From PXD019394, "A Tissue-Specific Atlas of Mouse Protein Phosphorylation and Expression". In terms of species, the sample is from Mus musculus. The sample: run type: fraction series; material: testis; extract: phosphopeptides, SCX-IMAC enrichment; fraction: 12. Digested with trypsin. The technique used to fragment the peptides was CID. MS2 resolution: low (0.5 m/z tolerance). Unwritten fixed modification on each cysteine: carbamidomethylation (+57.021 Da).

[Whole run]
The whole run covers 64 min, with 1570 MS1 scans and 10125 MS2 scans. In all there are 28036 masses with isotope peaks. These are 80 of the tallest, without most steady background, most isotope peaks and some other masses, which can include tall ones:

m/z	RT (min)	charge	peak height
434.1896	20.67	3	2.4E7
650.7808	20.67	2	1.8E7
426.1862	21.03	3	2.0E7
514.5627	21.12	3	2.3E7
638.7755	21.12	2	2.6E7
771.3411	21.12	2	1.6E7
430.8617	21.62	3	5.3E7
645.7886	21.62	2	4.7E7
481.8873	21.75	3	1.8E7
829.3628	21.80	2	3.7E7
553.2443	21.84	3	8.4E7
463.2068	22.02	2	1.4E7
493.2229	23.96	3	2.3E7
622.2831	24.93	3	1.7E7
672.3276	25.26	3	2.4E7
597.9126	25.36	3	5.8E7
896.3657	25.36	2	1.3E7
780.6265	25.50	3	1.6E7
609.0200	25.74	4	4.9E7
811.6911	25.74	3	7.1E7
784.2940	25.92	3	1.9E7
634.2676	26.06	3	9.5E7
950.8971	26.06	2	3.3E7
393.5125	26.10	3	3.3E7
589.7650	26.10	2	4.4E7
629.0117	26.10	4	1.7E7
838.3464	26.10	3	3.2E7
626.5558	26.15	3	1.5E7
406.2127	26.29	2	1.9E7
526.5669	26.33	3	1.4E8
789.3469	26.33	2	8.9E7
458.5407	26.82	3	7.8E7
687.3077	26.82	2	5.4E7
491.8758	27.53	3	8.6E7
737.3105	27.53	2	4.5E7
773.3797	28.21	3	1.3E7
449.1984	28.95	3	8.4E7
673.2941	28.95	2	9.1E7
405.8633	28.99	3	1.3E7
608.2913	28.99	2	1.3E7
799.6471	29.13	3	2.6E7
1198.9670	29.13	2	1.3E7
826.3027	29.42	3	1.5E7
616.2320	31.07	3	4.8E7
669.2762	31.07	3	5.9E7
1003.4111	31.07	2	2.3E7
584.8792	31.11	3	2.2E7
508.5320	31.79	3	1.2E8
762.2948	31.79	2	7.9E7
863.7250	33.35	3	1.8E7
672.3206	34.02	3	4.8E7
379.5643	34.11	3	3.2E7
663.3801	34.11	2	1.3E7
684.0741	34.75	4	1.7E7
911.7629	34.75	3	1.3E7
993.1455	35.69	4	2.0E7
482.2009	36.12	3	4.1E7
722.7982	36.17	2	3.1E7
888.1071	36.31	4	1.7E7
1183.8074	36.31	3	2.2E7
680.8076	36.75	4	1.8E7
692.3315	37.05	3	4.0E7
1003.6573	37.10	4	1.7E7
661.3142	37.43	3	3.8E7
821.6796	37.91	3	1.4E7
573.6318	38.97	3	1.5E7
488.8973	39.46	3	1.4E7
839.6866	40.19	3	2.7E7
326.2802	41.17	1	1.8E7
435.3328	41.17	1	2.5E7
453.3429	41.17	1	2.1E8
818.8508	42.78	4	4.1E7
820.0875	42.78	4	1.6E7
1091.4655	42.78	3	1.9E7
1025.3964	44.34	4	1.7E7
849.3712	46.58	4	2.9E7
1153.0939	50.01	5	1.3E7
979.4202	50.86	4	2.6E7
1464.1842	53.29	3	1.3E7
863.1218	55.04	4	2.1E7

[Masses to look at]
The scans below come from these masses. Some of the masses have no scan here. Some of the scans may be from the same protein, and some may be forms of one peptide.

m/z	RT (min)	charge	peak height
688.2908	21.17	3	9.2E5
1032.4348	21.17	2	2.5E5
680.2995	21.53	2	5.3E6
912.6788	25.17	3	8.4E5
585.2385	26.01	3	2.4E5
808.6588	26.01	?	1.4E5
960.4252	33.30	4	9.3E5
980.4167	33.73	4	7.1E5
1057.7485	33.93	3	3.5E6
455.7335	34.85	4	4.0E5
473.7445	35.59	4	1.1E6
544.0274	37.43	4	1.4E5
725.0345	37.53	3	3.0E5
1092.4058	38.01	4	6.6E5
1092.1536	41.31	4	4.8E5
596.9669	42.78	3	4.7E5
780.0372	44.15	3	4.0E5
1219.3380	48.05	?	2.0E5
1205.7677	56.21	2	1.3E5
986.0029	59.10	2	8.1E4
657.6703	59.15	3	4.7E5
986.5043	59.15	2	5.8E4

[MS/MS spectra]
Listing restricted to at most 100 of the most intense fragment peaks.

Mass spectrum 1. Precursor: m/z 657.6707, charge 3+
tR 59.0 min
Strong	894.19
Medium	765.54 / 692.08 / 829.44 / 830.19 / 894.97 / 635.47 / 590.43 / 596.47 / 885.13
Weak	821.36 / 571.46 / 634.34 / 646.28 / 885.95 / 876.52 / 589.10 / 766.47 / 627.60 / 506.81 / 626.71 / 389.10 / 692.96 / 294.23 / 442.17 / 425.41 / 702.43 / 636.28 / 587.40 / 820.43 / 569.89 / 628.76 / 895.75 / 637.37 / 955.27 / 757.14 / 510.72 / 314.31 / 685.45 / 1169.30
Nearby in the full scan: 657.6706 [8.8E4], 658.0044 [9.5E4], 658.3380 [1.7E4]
Proposed sequence: ALEQFLQEYFDGNLKR (prob. 0.99)
Peak assignments: y14(2+) at 894.19; y12(2+) at 765.54; y11(2+) at 692.08; y13(2+) at 829.44; y10(2+) or b10(2+) at 635.47; y14(3+) at 596.47; y14-18(2+) or y14-17(2+) at 885.13; y9(2+) at 571.46; b5 at 589.10; y8(2+) at 506.81

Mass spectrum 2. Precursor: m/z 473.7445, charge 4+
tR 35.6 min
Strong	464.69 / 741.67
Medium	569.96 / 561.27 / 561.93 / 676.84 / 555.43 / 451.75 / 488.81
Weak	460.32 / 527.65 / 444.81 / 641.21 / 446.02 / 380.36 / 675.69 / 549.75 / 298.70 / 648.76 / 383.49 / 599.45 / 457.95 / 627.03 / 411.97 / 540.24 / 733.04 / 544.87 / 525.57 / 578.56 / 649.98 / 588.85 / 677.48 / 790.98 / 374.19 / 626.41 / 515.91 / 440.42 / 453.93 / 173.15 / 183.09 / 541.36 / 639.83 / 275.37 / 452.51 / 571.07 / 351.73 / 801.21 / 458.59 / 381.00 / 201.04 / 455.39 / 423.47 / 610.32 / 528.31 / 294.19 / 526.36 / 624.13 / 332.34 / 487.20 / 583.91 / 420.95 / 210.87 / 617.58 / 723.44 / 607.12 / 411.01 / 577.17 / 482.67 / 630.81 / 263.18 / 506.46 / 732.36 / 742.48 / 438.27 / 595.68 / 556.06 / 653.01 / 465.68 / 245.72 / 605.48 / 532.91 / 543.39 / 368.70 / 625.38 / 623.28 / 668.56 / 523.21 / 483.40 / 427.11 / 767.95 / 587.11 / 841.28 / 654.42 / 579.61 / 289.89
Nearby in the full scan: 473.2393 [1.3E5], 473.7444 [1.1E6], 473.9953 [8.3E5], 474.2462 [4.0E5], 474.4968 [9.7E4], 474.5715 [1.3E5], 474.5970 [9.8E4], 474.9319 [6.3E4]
Proposed sequence: PITVETLSHCGTASYKK (prob. 0.99)
Peak assignments: y13(2+) at 741.67; y10(2+) or b10(2+) at 569.96; y12(2+) at 676.84; y15-18(3+) at 555.43; y12(3+) at 451.75; y13-18(3+) at 488.81; b6 at 641.21; b5 at 540.24; y14(2+) at 790.98; y11(2+) at 626.41

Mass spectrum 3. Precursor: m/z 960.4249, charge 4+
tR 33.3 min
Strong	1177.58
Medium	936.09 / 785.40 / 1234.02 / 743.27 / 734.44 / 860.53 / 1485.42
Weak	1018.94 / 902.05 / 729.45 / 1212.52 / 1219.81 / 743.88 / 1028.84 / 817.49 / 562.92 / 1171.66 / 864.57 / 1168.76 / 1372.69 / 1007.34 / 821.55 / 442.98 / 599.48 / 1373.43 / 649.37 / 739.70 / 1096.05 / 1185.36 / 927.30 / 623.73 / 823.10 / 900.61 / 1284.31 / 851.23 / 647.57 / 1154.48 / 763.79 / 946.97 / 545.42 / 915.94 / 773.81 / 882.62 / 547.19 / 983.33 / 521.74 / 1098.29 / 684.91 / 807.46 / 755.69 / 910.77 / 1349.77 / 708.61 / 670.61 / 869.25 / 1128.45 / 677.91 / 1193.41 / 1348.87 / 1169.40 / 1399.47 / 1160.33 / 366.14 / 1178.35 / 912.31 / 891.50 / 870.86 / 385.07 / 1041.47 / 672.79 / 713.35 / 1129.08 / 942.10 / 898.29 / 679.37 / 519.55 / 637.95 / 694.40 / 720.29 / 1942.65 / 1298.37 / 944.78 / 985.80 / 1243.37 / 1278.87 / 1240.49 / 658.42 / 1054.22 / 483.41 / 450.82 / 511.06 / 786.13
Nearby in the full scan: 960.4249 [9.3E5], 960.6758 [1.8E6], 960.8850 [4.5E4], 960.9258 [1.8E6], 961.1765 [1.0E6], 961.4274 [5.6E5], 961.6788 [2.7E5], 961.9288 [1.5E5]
Proposed sequence: GKQADVADQQTTELPAENGETENQS(ph)PASEEEKEAK (prob. 0.70); else GKQADVADQQTTELPAENGETENQSPAS(ph)EEEKEAK (prob. 0.15)
Localization is not certain.
Peak assignments (best match): y21(2+) at 1177.58; precursor-98(4+) at 936.09; b8 at 785.40; y22(2+) at 1234.02; b14(2+) at 743.27; b14-18(2+) at 734.44; y23-17(3+) or y23-18(3+) at 860.53; b14 at 1485.42; y27(3+) at 1018.94; y19(3+) at 729.45; y18(2+) at 1028.84; b13 at 1372.69; b6 at 599.48; y22-98(2+) at 1185.36; y13(2+) at 763.79

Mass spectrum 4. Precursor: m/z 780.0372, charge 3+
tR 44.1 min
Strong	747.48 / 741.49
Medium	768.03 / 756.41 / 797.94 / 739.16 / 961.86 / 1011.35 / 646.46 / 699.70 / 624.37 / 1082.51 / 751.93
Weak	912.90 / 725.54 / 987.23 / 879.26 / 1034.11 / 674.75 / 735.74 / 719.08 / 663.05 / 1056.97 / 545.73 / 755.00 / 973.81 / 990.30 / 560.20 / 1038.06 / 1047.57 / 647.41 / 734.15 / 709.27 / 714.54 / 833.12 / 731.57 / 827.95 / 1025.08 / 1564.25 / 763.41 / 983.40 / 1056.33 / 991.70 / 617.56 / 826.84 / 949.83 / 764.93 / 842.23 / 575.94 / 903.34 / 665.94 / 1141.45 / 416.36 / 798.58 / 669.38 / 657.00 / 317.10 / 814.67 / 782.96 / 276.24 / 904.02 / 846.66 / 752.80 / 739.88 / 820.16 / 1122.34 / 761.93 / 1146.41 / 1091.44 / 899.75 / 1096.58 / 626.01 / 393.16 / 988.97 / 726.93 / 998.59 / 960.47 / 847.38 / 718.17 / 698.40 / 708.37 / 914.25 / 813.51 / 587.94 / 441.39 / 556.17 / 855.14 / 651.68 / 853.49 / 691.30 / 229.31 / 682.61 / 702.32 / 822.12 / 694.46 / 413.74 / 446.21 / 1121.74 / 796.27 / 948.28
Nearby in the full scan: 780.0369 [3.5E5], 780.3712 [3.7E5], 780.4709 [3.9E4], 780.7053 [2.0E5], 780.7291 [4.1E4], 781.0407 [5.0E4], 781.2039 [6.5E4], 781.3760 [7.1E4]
Proposed sequence: KFS(ph)LKEFGETTSEQTEVAAR (prob. 0.99)
Peak assignments: precursor-98(3+) at 747.48; y7-18 at 756.41; b14-98(2+) at 797.94; b16(2+) at 961.86; b17(2+) at 1011.35; y6 at 646.46; b10(2+) at 624.37; b19(2+) at 1082.51; b16-98(2+) at 912.90; y6 isotope at 647.41; b13-98(2+) at 734.15; y15(2+) at 827.95; y14(2+) at 763.41; y8 at 903.34; y4 at 416.36; b12-98(2+) at 669.38; y3 at 317.10; b13(2+) at 782.96; b2 at 276.24; b9 at 1146.41; y10 at 1091.44; b11-98(2+) at 626.01; b7 at 960.47

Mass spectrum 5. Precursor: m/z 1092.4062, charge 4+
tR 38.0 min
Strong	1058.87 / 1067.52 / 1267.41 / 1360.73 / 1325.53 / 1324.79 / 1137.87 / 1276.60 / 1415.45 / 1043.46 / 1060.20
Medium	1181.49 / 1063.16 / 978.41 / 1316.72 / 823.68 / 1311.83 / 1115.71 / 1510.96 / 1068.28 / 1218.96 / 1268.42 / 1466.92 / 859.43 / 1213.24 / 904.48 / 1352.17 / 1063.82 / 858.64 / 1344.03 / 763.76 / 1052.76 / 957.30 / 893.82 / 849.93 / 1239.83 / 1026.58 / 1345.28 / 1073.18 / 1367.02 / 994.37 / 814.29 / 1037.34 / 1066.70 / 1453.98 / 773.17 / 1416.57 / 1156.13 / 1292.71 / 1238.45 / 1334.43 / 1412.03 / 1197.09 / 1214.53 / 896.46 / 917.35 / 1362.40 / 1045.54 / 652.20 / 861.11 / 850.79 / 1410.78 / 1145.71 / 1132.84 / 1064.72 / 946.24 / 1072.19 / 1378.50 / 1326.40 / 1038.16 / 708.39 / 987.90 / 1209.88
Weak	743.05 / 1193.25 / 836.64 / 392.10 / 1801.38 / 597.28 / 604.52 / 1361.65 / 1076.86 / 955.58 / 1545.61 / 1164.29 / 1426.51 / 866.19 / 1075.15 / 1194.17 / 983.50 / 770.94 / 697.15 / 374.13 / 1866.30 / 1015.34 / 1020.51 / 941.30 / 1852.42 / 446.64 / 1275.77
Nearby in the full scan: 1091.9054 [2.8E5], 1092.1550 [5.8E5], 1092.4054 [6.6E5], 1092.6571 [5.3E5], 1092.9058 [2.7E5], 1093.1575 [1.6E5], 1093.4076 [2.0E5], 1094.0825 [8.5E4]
Proposed sequence: DLHDDDEDEEMAETADGDSMNVEESS(ph)QGSTTS(ph)DHLQHK picked at isotope +2 (prob. 0.10); else DLHDDDEDEEMAETADGDSMNVEES(ph)SQGSTTS(ph)DHLQHK picked at isotope +2 (prob. 0.10); else DLHDDDEDEEMAETADGDSMNVEESSQGS(ph)TTS(ph)DHLQHK picked at isotope +2 (prob. 0.10); else DLHDDDEDEEMAETADGDSMNVEES(ph)SQGS(ph)TTSDHLQHK picked at isotope +2 (prob. 0.10)
Localization is not certain.
Peak assignments (best match): precursor-98(4+) at 1067.52; y22(2+) at 1267.41; y24(2+) at 1360.73; y23(2+) at 1324.79; y19(2+) at 1137.87; b12 at 1415.45; y20(2+) at 1181.49; y27(2+) at 1510.96; y32(3+) or y22-98(2+) at 1218.96; b12 isotope at 1416.57; y8 at 1045.54; b12(2+) at 708.39; y26-98(2+) at 1426.51; y17(2+) at 1015.34; y25(3+) at 941.30; b33(2+) at 1852.42

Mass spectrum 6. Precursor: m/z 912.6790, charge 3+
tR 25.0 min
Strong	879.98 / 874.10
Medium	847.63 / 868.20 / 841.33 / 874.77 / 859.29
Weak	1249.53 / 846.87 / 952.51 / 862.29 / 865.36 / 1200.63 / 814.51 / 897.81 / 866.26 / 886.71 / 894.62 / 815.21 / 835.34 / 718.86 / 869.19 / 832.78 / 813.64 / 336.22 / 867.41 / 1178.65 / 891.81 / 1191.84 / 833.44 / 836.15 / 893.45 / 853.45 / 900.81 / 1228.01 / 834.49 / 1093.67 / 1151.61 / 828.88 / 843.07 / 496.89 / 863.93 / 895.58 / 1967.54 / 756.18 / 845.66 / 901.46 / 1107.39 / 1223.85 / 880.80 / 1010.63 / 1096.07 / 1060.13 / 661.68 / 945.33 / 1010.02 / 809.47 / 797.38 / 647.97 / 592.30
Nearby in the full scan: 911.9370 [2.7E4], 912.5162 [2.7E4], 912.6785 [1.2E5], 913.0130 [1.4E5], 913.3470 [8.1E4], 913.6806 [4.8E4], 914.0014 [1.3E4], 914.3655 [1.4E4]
Proposed sequence: HTPNTS(ph)DNEGSDTEVCGSNS(ph)PSKR (prob. 0.25); else HTPNT(ph)SDNEGSDTEVCGSNS(ph)PSKR (prob. 0.15); else HTPNTS(ph)DNEGSDTEVCGSNSPS(ph)KR (prob. 0.05); else HTPNTS(ph)DNEGS(ph)DTEVCGSNSPSKR (prob. 0.05)
Localization is not certain.
Peak assignments (best match): precursor-98(3+) at 879.98; y22(2+) at 1249.53; y17(2+) at 952.51; y22-98(2+) at 1200.63; y8-98 at 814.51; b7-18 at 815.21; b13(2+) at 718.86; b15(2+) at 832.78; b3 at 336.22; y21-18(2+) at 1191.84

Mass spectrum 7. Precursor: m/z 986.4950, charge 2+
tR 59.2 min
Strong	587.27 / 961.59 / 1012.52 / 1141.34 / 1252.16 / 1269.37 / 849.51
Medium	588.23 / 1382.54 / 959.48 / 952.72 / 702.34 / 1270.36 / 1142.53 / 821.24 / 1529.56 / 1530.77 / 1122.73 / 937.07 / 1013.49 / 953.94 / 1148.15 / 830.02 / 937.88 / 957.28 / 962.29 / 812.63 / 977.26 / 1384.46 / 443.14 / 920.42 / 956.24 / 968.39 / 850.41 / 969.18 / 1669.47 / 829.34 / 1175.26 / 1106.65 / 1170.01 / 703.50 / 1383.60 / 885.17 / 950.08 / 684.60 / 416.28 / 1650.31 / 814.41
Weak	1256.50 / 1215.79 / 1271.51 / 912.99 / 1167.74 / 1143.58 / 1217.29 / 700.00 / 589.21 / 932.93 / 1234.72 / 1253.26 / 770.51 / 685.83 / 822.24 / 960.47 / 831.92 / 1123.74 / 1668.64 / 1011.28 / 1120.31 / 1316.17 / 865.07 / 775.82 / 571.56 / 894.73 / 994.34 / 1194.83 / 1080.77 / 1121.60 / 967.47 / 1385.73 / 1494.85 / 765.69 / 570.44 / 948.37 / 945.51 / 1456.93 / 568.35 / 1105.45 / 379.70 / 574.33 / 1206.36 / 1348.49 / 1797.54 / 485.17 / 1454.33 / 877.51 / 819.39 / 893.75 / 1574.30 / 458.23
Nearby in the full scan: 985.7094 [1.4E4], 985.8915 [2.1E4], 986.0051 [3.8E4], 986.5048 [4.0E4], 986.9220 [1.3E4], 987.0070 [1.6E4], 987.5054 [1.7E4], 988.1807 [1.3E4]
Proposed sequence: ALEQ(deam)FLQEYFDGNLKR (prob. 0.85)
Peak assignments: y5 at 587.27; y8 at 1012.52; y9 at 1141.34; y10 at 1269.37; y7 at 849.51; y5 isotope at 588.23; y11 at 1382.54; y6 at 702.34; y9 isotope at 1142.53; y12 at 1529.56; y8 isotope at 1013.49; y13(2+) at 830.02; precursor-18(2+) at 977.26; b4 at 443.14; y7 isotope at 850.41; b14 at 1669.47; y6 isotope at 703.50; y11 isotope at 1383.60; y3 at 416.28; b7-17 at 814.41; y8-18 at 994.34; b9-18 at 1105.45; b15 at 1797.54

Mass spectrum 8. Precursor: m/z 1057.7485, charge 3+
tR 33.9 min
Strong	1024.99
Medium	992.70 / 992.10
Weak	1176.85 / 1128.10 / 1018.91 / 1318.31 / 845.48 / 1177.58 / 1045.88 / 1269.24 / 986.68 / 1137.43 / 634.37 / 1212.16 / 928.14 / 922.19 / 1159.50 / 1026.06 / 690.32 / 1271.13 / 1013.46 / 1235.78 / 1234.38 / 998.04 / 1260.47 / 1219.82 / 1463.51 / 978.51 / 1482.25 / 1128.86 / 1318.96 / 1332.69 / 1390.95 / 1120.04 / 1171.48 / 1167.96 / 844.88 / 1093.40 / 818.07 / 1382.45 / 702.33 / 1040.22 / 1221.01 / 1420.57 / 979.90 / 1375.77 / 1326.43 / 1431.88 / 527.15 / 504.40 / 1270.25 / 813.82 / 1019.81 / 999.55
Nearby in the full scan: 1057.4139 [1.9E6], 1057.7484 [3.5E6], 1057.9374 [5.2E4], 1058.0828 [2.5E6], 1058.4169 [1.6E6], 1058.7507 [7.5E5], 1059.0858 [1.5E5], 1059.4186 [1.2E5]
Proposed sequence: YQEDS(ph)DPERS(ph)DYEEHQLQKEEEAR picked at isotope +1 (prob. 0.80)
Peak assignments: precursor-98(3+) at 1024.99; y18(2+) at 1176.85; y18-98(2+) at 1128.10; y20(2+) at 1318.31; y10(2+) at 634.37

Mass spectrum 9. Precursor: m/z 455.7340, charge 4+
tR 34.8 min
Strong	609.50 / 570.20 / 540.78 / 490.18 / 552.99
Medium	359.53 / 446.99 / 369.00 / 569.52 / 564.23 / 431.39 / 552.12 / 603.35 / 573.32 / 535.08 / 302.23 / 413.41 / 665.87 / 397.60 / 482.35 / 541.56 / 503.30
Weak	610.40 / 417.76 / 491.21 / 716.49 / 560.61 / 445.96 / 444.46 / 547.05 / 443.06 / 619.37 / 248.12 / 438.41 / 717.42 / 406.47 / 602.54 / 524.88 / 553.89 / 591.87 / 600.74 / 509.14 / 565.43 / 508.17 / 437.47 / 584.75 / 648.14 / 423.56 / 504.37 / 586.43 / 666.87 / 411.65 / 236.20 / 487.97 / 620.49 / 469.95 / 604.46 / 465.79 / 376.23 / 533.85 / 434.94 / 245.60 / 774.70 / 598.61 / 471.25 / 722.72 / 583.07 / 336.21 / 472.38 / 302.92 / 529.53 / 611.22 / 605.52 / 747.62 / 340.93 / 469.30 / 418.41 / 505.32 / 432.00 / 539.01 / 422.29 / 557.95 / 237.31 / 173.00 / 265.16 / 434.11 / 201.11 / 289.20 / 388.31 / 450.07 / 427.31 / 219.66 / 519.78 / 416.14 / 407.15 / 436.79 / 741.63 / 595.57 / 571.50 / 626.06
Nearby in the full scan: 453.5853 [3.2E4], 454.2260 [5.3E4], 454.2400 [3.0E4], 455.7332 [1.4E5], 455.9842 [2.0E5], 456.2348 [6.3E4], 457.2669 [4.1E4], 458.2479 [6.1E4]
Proposed sequence: ISSKS(ph)PGHMVILNQTK (prob. 0.80); else ISS(ph)KSPGHMVILNQTK (prob. 0.15)
Localization is not certain.
Peak assignments (best match): b11(2+) at 609.50; y14(3+) at 540.78; y4 at 490.18; b10(2+) at 552.99; b10(3+) or b7(2+) at 369.00; precursor-98(4+) at 431.39; y5 at 603.35; y5(2+) at 302.23; y11(3+) at 413.41; b12(2+) at 665.87; b13(3+) at 482.35; b9(2+) at 503.30; y4 isotope at 491.21; y6 at 716.49; y2 at 248.12; y5 isotope at 604.46; y3 at 376.23

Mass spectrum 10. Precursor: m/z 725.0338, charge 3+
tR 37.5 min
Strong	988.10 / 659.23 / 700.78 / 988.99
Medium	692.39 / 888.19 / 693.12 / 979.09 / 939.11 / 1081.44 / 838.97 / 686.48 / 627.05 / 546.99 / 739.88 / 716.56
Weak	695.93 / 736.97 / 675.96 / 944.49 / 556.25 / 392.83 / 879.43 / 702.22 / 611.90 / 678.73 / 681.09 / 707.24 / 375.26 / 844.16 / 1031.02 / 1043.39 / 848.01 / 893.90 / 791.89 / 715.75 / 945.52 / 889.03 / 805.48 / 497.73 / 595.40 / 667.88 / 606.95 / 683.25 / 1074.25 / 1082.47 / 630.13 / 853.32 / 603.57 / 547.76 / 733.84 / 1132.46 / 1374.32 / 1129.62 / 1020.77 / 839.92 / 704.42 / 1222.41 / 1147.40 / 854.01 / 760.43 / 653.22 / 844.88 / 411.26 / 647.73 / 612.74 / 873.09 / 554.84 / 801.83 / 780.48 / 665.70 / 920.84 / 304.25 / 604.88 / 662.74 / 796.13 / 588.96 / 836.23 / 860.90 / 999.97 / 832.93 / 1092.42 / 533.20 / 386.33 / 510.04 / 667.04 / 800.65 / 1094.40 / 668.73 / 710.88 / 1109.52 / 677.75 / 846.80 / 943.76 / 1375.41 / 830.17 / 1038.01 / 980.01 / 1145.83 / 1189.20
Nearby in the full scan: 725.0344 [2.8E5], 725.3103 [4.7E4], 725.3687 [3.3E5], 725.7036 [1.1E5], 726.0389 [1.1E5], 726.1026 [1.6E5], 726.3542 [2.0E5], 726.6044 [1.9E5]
Proposed sequence: VVSISSEHLEPIT(ph)PTKNNK (prob. 0.85); else VVSISSEHLEPITPT(ph)KNNK (prob. 0.15)
Localization is not certain.
Peak assignments (best match): y17(2+) at 988.10; precursor-98(3+) at 692.39; y15(2+) at 888.19; y17-18(2+) at 979.09; y17-98(2+) at 939.11; b10 at 1081.44; y15-98(2+) at 838.97; y9(2+) at 546.99; y16(2+) at 944.49; b7 at 702.22; y11(2+) at 667.88; y6-18 at 683.25; b10 isotope at 1082.47; y9 at 1092.42

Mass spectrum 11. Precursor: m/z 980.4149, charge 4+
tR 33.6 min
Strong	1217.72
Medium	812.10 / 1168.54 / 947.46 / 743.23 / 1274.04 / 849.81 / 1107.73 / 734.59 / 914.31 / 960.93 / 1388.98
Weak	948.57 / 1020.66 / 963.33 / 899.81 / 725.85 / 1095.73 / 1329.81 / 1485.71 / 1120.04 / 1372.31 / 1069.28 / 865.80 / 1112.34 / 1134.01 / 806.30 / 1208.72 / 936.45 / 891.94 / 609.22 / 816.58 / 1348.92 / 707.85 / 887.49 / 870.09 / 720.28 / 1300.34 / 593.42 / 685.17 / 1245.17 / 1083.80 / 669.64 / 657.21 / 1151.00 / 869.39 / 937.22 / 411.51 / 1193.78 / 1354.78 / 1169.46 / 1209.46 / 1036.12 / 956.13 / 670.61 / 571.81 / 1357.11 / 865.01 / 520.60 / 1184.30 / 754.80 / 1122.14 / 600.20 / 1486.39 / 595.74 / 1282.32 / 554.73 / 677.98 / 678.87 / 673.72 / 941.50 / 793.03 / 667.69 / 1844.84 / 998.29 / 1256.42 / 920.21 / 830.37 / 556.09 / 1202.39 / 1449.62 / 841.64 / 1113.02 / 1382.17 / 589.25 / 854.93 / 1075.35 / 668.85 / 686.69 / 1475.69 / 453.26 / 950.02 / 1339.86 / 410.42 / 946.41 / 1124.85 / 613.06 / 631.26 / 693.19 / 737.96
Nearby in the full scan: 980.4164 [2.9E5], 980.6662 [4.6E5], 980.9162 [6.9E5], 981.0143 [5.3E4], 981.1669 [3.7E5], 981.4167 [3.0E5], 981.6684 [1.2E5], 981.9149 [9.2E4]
Proposed sequence: GKQADVADQQTTELPAENGETENQS(ph)PAS(ph)EEEKEAK (prob. 0.55); else GKQADVADQQTTELPAENGET(ph)ENQS(ph)PASEEEKEAK (prob. 0.35)
Localization is not certain.
Peak assignments (best match): y21(2+) at 1217.72; y21(3+) at 812.10; y21-98(2+) at 1168.54; b14(2+) at 743.23; y22(2+) at 1274.04; y22(3+) at 849.81; y29(3+) at 1107.73; b14-18(2+) at 734.59; y24(2+) at 1388.98; b14 at 1485.71; y20-98(2+) at 1120.04; b17(2+) at 891.94; y15-98(2+) at 870.09; b11(2+) at 571.81; y13-98(2+) at 754.80

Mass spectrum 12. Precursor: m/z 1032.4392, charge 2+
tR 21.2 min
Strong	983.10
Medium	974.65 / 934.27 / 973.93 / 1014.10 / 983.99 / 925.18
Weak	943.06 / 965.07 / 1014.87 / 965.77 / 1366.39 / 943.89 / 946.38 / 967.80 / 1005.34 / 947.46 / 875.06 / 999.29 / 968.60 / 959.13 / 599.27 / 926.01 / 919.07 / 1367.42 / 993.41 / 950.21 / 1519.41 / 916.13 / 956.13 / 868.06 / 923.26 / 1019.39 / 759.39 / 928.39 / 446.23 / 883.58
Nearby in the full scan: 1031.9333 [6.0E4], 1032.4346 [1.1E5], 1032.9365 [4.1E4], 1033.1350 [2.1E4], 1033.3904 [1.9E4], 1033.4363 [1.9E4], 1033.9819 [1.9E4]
Proposed sequence: KAENSS(ph)PRS(ph)PSSQTPSSR picked at isotope +1 (prob. 0.60); else KAENS(ph)SPRS(ph)PSSQTPSSR picked at isotope +1 (prob. 0.15)
Localization is not certain.
Peak assignments (best match): precursor-98(2+) at 983.10; y12 at 1366.39; y9 at 946.38; y17(2+) at 967.80; y9 isotope at 947.46; b6-98 at 599.27; y12 isotope at 1367.42; b9-98 at 1019.39; y4 at 446.23

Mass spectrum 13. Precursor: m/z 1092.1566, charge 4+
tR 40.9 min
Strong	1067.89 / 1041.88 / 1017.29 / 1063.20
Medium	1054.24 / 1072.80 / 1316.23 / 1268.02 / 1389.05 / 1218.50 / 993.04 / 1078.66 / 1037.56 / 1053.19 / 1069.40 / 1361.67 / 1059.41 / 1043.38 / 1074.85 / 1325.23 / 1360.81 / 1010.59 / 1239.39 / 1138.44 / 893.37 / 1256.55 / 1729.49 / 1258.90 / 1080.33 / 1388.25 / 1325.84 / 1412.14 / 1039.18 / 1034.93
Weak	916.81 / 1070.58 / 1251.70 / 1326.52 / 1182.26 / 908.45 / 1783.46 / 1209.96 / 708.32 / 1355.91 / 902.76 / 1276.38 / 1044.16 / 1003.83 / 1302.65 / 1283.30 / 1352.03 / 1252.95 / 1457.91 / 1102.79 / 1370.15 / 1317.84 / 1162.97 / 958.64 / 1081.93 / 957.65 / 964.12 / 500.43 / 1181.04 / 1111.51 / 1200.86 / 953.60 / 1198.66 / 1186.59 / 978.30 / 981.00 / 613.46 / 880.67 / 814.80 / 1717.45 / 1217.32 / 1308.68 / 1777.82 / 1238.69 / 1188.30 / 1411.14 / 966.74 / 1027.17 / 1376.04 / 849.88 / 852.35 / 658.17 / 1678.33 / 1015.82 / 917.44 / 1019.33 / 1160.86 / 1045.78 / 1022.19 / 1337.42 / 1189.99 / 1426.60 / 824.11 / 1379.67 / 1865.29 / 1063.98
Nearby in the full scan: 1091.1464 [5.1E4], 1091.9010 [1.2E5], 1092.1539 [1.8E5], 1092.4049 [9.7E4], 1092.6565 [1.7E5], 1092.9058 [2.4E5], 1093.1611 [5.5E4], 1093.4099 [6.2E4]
Proposed sequence: DLHDDDEDEEMAETADGDSMNVEESSQGS(ph)TTS(ph)DHLQHK picked at isotope +1 (prob. 0.10); else DLHDDDEDEEMAETADGDSMNVEES(ph)SQGSTTS(ph)DHLQHK picked at isotope +1 (prob. 0.10); else DLHDDDEDEEMAETADGDSMNVEESS(ph)QGSTTS(ph)DHLQHK picked at isotope +1 (prob. 0.10); else DLHDDDEDEEMAETADGDSMNVEESSQGSTT(ph)S(ph)DHLQHK picked at isotope +1 (prob. 0.05)
Localization is not certain.
Peak assignments (best match): precursor-98(4+) at 1067.89; y18(2+) at 1072.80; y23-18(2+) at 1316.23; y23(2+) at 1325.23; y24(2+) at 1360.81; y21(2+) at 1239.39; b11-18 at 1326.52; b20(2+) at 1111.51; y15-98(2+) at 852.35; y21-98(2+) at 1189.99; y26-98(2+) at 1426.60

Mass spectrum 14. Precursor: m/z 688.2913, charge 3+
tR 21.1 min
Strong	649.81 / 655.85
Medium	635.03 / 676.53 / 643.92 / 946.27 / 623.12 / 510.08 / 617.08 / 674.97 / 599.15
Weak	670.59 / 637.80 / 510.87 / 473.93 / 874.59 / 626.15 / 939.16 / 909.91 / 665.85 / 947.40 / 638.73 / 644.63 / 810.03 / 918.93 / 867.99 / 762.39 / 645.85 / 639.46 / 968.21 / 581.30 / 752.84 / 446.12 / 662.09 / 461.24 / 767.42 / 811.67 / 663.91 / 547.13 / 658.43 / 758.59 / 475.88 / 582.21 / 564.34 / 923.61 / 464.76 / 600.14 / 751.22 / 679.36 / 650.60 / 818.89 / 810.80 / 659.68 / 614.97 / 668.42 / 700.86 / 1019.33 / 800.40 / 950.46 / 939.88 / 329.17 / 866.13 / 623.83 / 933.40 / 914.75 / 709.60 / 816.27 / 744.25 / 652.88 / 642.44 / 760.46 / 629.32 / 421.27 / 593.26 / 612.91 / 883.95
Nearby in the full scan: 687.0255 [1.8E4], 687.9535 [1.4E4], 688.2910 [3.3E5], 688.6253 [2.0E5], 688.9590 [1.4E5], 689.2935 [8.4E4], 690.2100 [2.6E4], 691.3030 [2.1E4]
Proposed sequence: KAENSS(ph)PRS(ph)PSSQTPSSR (prob. 0.60); else KAENS(ph)S(ph)PRSPSSQTPSSR (prob. 0.20); else KAENS(ph)SPRS(ph)PSSQTPSSR (prob. 0.10)
Localization is not certain.
Peak assignments (best match): precursor-98(3+) at 655.85; y12-98(2+) or y11(2+) at 635.03; y9 at 946.27; b9-98(2+) at 510.08; y12-18(2+) at 674.97; y9 isotope at 947.40; y17-98(2+) at 918.93; y15(2+) at 867.99; y7 at 762.39; y4 at 446.12; y13(2+) at 767.42

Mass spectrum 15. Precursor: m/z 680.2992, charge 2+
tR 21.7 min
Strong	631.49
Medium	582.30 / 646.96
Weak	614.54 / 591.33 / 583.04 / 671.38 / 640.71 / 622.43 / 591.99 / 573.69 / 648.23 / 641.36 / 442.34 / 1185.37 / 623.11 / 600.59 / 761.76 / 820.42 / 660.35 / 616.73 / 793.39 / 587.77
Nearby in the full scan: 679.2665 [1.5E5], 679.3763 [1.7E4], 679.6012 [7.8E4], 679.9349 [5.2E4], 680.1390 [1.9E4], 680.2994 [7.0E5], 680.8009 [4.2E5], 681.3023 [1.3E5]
Proposed sequence: SRS(ph)RPSS(ph)PAVR (prob. 0.55); else S(ph)RSRPSS(ph)PAVR (prob. 0.20); else SRS(ph)RPS(ph)SPAVR (prob. 0.05); else SRSRPS(ph)S(ph)PAVR (prob. 0.05)
Localization is not certain.
Peak assignments (best match): precursor-98(2+) at 631.49; y5-18 at 591.33; precursor-18(2+) at 671.38; y4 at 442.34; b7-98 at 820.42

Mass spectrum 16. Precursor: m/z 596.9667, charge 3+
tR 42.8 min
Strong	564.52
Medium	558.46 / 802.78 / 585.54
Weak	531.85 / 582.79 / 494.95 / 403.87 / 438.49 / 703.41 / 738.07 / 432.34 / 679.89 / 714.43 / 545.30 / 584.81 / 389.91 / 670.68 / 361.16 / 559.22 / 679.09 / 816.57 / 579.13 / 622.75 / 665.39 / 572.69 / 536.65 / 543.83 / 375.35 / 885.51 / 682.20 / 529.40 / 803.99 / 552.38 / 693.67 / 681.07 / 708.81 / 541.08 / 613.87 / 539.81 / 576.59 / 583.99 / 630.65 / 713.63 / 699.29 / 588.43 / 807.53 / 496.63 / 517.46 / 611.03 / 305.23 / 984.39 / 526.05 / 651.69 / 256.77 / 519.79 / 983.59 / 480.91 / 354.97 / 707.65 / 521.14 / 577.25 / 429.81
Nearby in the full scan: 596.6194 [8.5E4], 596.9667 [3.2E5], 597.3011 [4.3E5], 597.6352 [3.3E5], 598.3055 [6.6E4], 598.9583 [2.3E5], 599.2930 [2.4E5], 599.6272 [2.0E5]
Proposed sequence: RRLS(ph)NVS(ph)LTGLGTVR (prob. 0.98)
Peak assignments: precursor-98(3+) at 564.52; b9-18(2+) or y6-17 at 585.54; b8-98(2+) at 494.95; b6(2+) at 403.87; b7-98(2+) at 438.49; y7 at 703.41; y4 at 432.34; y8 at 816.57; b10(2+) at 622.75; b8(2+) at 543.83

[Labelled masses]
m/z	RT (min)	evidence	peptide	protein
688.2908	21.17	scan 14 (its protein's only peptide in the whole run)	KAENSS(ph)PRS(ph)PSSQTPSSR (site uncertain)	Dtl (rests on one peptide)
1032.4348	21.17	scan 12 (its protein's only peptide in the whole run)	KAENSS(ph)PRS(ph)PSSQTPSSR picked at isotope +1 (uncertain)	Dtl, if the peptide is right (rests on one peptide)
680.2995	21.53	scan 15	SRS(ph)RPSS(ph)PAVR (site uncertain)	Zranb2
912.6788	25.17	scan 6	HTPNTS(ph)DNEGSDTEVCGSNS(ph)PSKR (only a guess)	Pdzd8, if the peptide is right
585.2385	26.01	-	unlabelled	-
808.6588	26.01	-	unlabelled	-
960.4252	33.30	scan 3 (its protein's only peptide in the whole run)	GKQADVADQQTTELPAENGETENQS(ph)PASEEEKEAK (site uncertain)	Hmgn1 (rests on one peptide)
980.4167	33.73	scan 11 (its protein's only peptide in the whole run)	GKQADVADQQTTELPAENGETENQS(ph)PAS(ph)EEEKEAK (site uncertain)	Hmgn1 (rests on one peptide)
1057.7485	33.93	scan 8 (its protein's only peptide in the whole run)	YQEDS(ph)DPERS(ph)DYEEHQLQKEEEAR picked at isotope +1 (uncertain)	Alkbh5, if the peptide is right (rests on one peptide)
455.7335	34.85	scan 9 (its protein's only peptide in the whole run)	ISSKS(ph)PGHMVILNQTK (site uncertain)	Sltm (rests on one peptide)
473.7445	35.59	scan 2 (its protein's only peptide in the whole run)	PITVETLSHCGTASYKK	Lpin2 (rests on one peptide)
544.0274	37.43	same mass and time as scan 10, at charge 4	VVSISSEHLEPIT(ph)PTKNNK (site uncertain)	Supt5h
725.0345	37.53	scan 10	VVSISSEHLEPIT(ph)PTKNNK (site uncertain)	Supt5h
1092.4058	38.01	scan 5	DLHDDDEDEEMAETADGDSMNVEESS(ph)QGSTTS(ph)DHLQHK picked at isotope +2 (only a guess)	Ppp1r2, if the peptide is right
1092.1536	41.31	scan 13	DLHDDDEDEEMAETADGDSMNVEESSQGS(ph)TTS(ph)DHLQHK picked at isotope +1 (only a guess)	Ppp1r2, if the peptide is right
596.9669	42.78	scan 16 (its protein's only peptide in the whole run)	RRLS(ph)NVS(ph)LTGLGTVR	Prkd1 (rests on one peptide)
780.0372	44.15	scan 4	KFS(ph)LKEFGETTSEQTEVAAR	Svil
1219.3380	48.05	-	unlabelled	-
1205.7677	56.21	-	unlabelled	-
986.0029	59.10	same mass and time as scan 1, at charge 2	ALEQFLQEYFDGNLKR	Pdia3
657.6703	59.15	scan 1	ALEQFLQEYFDGNLKR	Pdia3
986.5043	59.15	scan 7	ALEQ(deam)FLQEYFDGNLKR	Pdia3